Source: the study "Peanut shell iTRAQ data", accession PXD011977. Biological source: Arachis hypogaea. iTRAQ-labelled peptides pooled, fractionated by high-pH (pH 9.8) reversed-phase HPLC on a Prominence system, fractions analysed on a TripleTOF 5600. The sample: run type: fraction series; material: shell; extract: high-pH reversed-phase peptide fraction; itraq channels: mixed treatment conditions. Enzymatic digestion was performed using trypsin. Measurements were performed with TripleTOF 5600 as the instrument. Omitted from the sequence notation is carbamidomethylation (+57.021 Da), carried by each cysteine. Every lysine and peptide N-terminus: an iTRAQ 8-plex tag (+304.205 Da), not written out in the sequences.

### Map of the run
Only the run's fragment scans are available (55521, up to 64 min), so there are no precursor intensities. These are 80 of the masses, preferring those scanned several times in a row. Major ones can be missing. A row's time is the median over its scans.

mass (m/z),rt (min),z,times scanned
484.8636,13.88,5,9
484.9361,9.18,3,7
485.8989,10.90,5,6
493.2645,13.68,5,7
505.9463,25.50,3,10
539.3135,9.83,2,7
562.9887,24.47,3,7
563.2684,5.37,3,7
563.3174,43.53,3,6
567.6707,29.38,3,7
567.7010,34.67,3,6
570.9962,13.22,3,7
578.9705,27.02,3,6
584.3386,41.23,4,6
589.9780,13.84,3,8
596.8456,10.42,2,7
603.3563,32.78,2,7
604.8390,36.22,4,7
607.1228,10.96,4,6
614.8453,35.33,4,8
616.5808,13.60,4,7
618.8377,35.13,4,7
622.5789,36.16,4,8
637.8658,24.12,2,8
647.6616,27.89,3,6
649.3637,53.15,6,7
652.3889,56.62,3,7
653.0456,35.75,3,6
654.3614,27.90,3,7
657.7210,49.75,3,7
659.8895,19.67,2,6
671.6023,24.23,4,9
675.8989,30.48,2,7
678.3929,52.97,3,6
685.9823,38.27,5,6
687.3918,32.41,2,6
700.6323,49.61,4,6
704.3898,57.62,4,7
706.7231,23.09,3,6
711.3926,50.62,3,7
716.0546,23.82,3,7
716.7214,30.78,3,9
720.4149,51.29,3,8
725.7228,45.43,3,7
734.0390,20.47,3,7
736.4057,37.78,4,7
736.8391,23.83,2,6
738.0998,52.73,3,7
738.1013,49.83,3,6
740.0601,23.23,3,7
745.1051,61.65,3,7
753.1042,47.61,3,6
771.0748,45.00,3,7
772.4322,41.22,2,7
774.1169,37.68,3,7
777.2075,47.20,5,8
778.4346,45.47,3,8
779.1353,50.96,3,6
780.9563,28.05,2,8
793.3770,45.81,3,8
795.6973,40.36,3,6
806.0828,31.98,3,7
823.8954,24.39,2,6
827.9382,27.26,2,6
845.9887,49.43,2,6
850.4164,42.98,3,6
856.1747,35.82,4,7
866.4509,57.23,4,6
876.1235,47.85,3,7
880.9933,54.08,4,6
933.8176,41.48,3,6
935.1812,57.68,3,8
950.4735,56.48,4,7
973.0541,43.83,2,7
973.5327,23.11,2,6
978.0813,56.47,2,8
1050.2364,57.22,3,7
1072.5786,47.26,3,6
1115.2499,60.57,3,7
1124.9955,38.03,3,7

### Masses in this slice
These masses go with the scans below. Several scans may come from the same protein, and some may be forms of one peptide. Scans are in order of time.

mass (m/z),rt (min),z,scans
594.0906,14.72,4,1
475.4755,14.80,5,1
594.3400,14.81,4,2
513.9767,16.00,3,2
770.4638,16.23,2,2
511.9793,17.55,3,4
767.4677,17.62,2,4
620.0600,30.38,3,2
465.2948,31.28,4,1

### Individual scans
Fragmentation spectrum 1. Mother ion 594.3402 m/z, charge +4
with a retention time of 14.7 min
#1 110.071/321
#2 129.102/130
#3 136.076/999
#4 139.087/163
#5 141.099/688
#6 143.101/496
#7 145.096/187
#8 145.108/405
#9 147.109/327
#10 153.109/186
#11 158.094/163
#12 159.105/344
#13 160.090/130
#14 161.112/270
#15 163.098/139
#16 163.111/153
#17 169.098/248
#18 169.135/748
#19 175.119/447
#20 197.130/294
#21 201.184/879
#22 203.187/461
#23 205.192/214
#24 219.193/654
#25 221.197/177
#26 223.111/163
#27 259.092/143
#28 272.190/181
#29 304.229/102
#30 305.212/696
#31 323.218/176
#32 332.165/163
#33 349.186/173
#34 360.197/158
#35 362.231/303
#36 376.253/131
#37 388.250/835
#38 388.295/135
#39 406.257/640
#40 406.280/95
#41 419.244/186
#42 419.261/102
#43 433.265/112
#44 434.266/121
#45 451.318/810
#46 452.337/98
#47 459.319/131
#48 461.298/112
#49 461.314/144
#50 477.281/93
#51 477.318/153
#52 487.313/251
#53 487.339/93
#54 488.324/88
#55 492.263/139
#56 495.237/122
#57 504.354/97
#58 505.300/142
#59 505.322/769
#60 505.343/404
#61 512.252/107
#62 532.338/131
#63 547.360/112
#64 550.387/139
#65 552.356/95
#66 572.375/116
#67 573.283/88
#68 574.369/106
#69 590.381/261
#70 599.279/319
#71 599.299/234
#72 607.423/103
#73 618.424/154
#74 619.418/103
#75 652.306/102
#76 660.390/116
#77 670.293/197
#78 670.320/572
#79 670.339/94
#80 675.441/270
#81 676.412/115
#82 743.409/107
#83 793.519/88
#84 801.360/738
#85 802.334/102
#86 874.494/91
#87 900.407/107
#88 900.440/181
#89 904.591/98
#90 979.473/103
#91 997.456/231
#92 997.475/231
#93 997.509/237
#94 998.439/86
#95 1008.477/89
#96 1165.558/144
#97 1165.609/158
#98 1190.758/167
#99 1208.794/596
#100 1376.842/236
Hits:
  TVIGTKPAPVMASYSSR selected as M+1 (99%)
Explained peaks: 136.076: imm Y, 158.094: y1-17, 175.119: y1, 305.212: whole tag, 349.186: y3, 406.257: b1, 487.313: b2-18, 505.322: b2, 512.252: y4, 599.279: y5, 618.424: b3, 652.306: y6-18, 670.320: y6, 675.441: b4, 801.360: y7, 900.440: y8, 979.473: y9-18, 997.475: y9, 1165.558: y11, 1190.758: b6-18, 1208.794: b6

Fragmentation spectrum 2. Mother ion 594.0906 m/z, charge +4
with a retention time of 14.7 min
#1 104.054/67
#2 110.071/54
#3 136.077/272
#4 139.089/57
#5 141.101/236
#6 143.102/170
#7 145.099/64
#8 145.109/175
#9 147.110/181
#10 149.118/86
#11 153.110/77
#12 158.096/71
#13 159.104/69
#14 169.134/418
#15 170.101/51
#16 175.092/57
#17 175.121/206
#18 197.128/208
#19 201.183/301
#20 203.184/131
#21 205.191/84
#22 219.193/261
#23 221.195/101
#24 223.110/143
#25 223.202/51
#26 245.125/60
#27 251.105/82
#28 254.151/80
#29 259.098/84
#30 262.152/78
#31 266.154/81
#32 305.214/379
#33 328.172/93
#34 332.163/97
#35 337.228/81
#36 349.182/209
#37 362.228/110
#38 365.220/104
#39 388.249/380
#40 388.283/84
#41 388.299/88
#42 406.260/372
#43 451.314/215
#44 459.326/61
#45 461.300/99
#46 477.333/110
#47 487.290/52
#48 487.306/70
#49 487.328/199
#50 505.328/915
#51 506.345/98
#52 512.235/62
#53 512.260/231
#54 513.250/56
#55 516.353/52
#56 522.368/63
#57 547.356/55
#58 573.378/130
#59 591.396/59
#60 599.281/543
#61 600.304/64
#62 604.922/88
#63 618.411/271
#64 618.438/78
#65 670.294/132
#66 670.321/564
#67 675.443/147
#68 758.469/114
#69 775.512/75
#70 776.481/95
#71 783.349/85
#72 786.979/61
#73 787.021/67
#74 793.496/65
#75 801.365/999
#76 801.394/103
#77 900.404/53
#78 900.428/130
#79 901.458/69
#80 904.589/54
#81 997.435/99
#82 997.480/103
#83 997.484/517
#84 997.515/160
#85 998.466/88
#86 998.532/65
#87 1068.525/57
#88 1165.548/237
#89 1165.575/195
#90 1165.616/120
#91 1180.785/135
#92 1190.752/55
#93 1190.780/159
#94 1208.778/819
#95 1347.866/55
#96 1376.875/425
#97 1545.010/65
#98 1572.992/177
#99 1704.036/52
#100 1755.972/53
Hits:
  TVIGTKPAPVMASYSSR (99%)
Explained peaks: 104.054: imm M, 136.077: imm Y, 169.134: int(PV-28), 175.092: y3^2, 175.121: y1, 197.128: int(PV), 223.110: int(SY-28), 245.125: y2-17, 251.105: int(SY), 262.152: y2, 305.214: whole tag, 328.172: int(PVM), 349.182: y3, 365.220: int(PAPV), 406.260: b1, 477.333: a2, 505.328: b2, 599.281: y5, 618.411: b3, 670.321: y6, 675.443: b4, 758.469: b5-18, 776.481: b5, 783.349: y7-18, 801.365: y7, 900.428: y8, 997.480: y9, 1068.525: y10, 1165.575: y11, 1180.785: a6, 1190.780: b6-18, 1208.778: b6, 1376.875: b8, 1545.010: a10, 1572.992: b10, 1704.036: b11

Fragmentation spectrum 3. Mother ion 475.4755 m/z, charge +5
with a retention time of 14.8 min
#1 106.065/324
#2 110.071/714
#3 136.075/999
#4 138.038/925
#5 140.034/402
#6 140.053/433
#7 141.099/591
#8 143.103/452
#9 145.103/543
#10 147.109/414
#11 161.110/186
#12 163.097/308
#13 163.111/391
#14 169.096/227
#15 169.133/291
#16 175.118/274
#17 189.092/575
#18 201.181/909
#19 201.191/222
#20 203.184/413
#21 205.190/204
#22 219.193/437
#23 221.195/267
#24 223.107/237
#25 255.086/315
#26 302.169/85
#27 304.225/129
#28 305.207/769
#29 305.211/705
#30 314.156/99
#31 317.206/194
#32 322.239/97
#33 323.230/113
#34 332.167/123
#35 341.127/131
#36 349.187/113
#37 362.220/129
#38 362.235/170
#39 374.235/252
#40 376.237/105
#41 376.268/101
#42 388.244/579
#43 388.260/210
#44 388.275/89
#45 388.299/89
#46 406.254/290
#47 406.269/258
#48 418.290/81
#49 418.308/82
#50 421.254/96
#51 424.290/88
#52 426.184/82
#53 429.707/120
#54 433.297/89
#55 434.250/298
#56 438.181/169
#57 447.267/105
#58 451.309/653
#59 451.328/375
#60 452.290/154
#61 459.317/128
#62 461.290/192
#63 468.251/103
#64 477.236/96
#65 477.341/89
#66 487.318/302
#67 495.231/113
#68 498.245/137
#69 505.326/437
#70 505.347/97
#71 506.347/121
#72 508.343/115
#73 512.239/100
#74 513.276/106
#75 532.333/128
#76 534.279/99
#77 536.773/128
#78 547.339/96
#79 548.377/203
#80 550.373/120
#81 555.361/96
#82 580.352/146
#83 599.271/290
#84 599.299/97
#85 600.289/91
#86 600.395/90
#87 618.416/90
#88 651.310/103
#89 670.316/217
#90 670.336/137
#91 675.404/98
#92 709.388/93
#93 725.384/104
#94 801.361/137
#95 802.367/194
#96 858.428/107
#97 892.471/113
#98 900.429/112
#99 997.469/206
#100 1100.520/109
Same neutral mass as scan 2, in a different charge state and at about the same time. The peaks in common include scan 2's b3, y1, y3, y5, y6, y7, y8 and y9.
Hits:
  TVIGTKPAPVMASYSSR (99%)
Explained peaks: 136.075: imm Y, 175.118: y1, 305.211: whole tag, 349.187: y3, 406.254: b1, 477.341: a2, 487.318: b2-18, 505.326: b2, 512.239: y4, 599.271: y5, 600.395: b3-18, 618.416: b3, 670.316: y6, 801.361: y7, 900.429: y8, 997.469: y9

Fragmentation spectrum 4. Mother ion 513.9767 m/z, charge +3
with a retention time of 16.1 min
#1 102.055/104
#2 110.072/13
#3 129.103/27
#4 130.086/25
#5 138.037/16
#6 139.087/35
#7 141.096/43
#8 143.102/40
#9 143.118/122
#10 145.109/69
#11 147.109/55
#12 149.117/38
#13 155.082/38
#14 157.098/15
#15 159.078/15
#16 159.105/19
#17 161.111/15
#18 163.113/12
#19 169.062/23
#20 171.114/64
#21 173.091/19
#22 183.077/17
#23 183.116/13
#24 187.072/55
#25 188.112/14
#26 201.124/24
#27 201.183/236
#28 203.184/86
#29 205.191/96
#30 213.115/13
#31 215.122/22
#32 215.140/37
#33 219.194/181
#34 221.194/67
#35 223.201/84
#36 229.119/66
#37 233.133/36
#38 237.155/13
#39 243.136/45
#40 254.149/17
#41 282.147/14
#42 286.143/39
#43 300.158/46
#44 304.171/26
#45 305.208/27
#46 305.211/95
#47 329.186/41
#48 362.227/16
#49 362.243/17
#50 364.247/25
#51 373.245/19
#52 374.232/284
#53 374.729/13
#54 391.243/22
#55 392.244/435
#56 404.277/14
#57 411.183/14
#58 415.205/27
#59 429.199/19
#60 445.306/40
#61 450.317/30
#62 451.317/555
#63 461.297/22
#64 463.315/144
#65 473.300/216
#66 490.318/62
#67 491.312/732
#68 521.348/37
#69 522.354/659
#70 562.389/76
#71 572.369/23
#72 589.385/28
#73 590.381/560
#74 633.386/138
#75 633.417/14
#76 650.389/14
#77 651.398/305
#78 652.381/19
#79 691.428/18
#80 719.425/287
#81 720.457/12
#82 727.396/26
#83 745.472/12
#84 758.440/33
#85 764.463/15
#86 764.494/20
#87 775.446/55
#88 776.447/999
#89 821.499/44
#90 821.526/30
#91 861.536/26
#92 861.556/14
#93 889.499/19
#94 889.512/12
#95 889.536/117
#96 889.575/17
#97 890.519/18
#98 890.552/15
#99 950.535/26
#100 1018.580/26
Hits:
  SVVEGLEAK (99%)
Explained peaks: 102.055: imm E, 143.118: int(GL-28), 159.078: int(EG-28), 169.062: int(EG-18), 171.114: int(GL), 187.072: int(EG), 201.124: int(VE-28), 215.140: int(LE-28), 229.119: int(VE), 243.136: int(LE), 305.211: whole tag, 364.247: a1, 374.232: y4-17^2, 392.244: b1, 429.199: int(EGLE), 451.317: y1, 463.315: a2, 473.300: b2-18, 491.312: b2, 522.354: y2, 562.389: a3, 572.369: b3-18, 590.381: b3, 633.386: y3-18, 651.398: y3, 691.428: a4, 719.425: b4, 758.440: b5-18, 776.447: b5, 821.499: y5, 861.536: a6, 889.536: b6, 950.535: y6, 1018.580: b7

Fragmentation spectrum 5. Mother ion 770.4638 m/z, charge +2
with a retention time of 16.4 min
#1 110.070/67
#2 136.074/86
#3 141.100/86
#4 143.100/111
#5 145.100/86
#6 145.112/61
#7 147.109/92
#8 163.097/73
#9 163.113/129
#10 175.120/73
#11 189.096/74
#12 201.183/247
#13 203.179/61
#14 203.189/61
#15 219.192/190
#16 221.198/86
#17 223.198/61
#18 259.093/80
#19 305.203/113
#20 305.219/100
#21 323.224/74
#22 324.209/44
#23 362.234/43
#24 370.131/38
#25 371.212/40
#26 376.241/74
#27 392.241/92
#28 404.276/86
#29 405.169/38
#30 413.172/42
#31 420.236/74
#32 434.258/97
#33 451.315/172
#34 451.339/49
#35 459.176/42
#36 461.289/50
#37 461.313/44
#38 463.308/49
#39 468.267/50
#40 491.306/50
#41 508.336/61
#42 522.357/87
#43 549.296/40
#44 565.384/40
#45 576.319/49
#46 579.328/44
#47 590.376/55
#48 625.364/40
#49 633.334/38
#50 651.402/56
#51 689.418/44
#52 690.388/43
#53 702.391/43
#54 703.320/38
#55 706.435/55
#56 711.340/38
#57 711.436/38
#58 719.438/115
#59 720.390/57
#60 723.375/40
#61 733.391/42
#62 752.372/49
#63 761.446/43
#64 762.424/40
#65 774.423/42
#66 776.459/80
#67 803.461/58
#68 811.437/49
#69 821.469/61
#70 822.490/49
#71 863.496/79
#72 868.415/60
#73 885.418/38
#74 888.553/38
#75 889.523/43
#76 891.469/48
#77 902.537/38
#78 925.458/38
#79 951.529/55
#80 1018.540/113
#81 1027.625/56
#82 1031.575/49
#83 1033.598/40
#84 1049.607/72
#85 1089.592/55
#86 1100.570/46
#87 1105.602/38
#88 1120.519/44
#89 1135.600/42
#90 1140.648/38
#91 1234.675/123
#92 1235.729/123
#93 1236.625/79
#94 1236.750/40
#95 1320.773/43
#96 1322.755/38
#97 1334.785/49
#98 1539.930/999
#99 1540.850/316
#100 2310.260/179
Same neutral mass as scan 4, at another charge and at about the same time. Recurring here: scan 4's b2, b3, b4, b5, b6, y1, y2 and y3.
Hits:
  SVVEGLEAK (90%)
Explained peaks: 392.241: b1, 451.315: y1, 463.308: a2, 491.306: b2, 522.357: y2, 590.376: b3, 651.402: y3, 719.438: b4, 761.446: parent-18^2, 776.459: b5, 889.523: b6, 1049.607: y7, 1089.592: b8

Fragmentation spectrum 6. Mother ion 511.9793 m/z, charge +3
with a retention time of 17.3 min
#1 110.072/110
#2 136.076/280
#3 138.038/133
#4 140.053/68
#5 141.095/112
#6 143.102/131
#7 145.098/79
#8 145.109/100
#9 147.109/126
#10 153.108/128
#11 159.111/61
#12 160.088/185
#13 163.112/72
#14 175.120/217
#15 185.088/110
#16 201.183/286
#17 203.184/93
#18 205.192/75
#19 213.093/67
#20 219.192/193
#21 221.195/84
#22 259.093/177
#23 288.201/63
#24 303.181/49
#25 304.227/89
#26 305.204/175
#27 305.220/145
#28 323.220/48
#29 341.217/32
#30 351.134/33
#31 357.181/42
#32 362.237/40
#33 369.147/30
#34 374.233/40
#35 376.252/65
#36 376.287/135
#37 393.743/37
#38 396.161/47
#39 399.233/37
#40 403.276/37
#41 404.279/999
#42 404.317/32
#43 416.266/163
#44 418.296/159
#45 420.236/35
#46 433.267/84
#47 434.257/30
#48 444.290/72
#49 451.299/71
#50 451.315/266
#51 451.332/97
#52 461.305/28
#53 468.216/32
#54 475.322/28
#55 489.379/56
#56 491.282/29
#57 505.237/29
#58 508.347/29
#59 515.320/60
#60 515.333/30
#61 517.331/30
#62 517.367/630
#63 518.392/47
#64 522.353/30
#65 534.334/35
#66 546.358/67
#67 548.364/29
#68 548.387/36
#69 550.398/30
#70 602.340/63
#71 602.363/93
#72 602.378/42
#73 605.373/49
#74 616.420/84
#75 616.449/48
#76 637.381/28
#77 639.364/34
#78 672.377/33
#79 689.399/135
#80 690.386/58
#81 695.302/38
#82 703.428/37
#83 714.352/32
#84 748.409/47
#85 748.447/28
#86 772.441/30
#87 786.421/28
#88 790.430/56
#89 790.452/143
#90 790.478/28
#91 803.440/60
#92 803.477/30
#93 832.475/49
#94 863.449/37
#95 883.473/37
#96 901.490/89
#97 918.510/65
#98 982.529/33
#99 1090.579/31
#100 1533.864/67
Hits:
  VIVQTSSVIQR (99%)
Explained peaks: 175.120: y1, 303.181: y2, 376.287: a1, 399.233: y3-17, 404.279: b1, 416.266: y3, 489.379: a2, 515.333: y4, 517.367: b2, 602.363: y5, 616.449: b3, 672.377: y6-17, 689.399: y6, 772.441: y7-18, 790.452: y7, 901.490: y8-17, 918.510: y8

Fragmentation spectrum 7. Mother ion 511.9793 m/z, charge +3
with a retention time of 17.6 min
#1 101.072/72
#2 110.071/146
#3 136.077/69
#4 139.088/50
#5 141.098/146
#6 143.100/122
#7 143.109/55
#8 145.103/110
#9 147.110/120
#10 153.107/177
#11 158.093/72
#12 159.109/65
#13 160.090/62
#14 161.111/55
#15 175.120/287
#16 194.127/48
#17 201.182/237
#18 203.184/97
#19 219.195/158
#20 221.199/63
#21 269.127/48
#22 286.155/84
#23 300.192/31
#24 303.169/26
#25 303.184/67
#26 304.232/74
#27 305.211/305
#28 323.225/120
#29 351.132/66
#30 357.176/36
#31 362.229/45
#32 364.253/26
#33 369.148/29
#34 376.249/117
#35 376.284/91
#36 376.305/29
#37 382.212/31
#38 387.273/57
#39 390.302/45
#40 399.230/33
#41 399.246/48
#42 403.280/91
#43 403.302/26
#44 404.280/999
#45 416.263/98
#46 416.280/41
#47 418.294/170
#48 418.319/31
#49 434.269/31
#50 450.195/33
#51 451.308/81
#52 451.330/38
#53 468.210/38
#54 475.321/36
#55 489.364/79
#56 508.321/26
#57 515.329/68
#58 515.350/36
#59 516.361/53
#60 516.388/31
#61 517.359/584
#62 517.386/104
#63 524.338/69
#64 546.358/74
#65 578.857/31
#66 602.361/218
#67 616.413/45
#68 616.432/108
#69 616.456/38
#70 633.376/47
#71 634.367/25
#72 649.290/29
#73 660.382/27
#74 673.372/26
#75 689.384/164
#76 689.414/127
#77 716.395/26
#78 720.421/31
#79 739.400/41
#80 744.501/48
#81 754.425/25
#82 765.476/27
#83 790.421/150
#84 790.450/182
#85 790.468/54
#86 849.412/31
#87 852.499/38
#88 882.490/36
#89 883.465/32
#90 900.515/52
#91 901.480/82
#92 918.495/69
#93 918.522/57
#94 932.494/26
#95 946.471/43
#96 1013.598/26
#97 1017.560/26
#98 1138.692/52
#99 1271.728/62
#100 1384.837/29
Same precursor as scan 6 and at about the same time. Shared peaks include scan 6's b2, y1, y3, y4, y5, y6, y7 and y8.
Hits:
  VIVQTSSVIQR (99%)
Explained peaks: 101.072: imm Q, 158.093: y1-17, 175.120: y1, 286.155: y2-17, 300.192: int(SVI), 305.211: whole tag, 376.284: a1, 399.230: y3-17, 404.280: b1, 416.263: y3, 489.364: a2, 515.329: y4, 517.359: b2, 602.361: y5, 616.432: b3, 689.384: y6, 744.501: b4, 790.450: y7, 901.480: y8-17, 918.495: y8, 1017.560: y9

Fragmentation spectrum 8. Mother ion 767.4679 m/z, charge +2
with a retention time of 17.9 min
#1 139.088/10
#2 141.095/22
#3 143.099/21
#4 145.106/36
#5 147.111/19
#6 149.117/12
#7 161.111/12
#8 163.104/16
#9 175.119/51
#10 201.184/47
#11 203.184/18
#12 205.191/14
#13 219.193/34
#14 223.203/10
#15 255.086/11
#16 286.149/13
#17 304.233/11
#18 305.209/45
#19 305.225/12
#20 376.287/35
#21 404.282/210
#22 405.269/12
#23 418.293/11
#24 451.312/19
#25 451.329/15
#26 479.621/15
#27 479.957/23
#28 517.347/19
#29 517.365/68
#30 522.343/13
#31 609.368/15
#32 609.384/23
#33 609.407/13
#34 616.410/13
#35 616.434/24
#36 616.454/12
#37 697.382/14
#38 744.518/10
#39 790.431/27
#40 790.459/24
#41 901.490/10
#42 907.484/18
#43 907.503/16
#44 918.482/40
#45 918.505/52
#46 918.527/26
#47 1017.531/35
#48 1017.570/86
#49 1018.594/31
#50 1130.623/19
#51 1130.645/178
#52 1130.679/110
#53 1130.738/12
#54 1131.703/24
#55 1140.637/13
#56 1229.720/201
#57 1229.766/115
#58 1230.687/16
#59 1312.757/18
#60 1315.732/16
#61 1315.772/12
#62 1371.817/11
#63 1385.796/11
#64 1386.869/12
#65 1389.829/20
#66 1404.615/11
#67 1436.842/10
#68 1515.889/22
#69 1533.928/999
Same neutral mass as scan 6, at another charge. The peaks in common include scan 6's b1, b2, b3, y1 and y8.
Hits:
  VIVQTSSVIQR (99%)
Explained peaks: 175.119: y1, 286.149: y2-17, 376.287: a1, 404.282: b1, 517.365: b2, 616.434: b3, 918.505: y8, 1017.570: y9, 1130.645: y10, 1533.928: parent

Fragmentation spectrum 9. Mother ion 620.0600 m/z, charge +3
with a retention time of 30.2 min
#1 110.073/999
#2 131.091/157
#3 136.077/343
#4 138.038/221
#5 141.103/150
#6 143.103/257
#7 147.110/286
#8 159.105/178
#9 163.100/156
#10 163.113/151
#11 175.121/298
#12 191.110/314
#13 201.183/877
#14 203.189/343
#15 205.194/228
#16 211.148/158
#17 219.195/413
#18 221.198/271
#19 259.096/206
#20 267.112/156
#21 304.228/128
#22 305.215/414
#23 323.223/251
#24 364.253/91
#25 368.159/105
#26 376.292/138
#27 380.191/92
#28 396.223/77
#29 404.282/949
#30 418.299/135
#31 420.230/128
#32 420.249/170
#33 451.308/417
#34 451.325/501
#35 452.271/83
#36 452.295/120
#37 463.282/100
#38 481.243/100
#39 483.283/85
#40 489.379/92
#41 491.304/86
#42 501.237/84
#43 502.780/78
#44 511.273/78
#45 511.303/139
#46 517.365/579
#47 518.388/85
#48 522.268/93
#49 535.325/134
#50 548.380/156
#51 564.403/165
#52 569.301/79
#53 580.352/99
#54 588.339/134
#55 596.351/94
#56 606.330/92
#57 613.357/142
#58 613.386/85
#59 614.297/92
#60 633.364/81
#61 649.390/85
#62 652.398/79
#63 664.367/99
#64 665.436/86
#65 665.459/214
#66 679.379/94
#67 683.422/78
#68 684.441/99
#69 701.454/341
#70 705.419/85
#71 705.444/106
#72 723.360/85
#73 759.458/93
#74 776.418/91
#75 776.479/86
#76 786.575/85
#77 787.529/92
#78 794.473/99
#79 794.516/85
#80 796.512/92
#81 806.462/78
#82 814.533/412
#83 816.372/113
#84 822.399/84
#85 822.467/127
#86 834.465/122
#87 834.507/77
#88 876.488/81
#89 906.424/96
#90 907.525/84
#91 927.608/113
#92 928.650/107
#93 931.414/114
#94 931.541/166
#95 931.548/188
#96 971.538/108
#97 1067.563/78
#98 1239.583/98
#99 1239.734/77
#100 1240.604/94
Hits:
  VLPSIIHETLK (99%)
Explained peaks: 110.073: imm H, 305.215: whole tag, 368.159: int(HET), 376.292: a1, 380.191: int(IHE), 404.282: b1, 451.325: y1, 481.243: int(IHET), 489.379: a2, 517.365: b2, 564.403: y2, 665.459: y3, 701.454: b4, 776.479: y4-18, 796.512: b5-18, 814.533: b5, 927.608: b6, 931.548: y5

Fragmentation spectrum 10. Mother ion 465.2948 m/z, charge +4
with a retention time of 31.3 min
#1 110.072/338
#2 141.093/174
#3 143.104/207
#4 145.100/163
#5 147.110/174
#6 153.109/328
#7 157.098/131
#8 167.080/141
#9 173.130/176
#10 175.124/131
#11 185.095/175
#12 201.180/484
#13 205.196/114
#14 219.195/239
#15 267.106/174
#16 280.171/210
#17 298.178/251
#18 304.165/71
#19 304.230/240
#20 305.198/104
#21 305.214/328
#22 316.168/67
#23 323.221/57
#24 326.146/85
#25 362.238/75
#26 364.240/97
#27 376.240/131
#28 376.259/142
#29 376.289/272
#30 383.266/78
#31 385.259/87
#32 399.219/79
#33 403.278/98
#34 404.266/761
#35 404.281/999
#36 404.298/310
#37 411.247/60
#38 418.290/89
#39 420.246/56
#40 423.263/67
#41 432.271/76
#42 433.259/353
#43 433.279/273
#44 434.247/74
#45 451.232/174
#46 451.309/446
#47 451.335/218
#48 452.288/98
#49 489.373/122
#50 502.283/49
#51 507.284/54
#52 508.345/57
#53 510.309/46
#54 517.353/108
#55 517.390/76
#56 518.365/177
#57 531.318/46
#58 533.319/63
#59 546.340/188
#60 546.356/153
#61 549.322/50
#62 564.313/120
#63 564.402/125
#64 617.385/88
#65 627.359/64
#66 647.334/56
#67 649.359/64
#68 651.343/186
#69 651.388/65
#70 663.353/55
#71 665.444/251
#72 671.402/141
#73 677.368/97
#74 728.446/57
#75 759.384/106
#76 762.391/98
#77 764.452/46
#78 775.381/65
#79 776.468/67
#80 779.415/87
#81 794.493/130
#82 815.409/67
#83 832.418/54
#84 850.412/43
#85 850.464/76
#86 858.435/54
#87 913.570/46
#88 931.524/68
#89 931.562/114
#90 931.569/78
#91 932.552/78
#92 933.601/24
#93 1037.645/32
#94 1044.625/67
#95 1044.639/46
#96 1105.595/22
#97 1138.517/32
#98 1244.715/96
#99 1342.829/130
The same neutral mass as scan 9, in a different charge state. The peaks in common include scan 9's b1, y2, y3 and y5.
Hits:
  VLPSIIHETLK (99%)
Explained peaks: 110.072: imm H, 298.178: int(LPS), 305.214: whole tag, 376.289: a1, 404.281: b1, 451.309: y1, 489.373: a2, 564.402: y2, 665.444: y3, 671.402: y9^2, 776.468: y4-18, 794.493: y4, 931.562: y5, 1044.639: y6

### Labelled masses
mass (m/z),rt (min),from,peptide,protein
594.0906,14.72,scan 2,TVIGTKPAPVMASYSSR,non-specific serine/threonine protein kinase (A0A444ZQI3)
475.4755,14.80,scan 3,TVIGTKPAPVMASYSSR,non-specific serine/threonine protein kinase (A0A444ZQI3)
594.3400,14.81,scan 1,TVIGTKPAPVMASYSSR selected as M+1,non-specific serine/threonine protein kinase (A0A444ZQI3)
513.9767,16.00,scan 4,SVVEGLEAK,non-specific serine/threonine protein kinase (A0A444ZQI3)
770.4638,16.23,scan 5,SVVEGLEAK,non-specific serine/threonine protein kinase (A0A444ZQI3)
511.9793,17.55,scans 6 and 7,VIVQTSSVIQR,non-specific serine/threonine protein kinase (A0A444ZQI3)
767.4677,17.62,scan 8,VIVQTSSVIQR,non-specific serine/threonine protein kinase (A0A444ZQI3)
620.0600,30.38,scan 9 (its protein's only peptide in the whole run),VLPSIIHETLK,Prohibitin (A0A445A755) (rests on one peptide)
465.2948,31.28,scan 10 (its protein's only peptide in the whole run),VLPSIIHETLK,Prohibitin (A0A445A755) (rests on one peptide)

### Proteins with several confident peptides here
- Scans 1, 2, 3, 4, 5, 6, 7 and 8: 3 peptides of non-specific serine/threonine protein kinase (Ahy_B04g073476, A0A444ZQI3). These scans cover residues 1404-1412, 1494-1510 and 1736-1746 of its 1773 residues.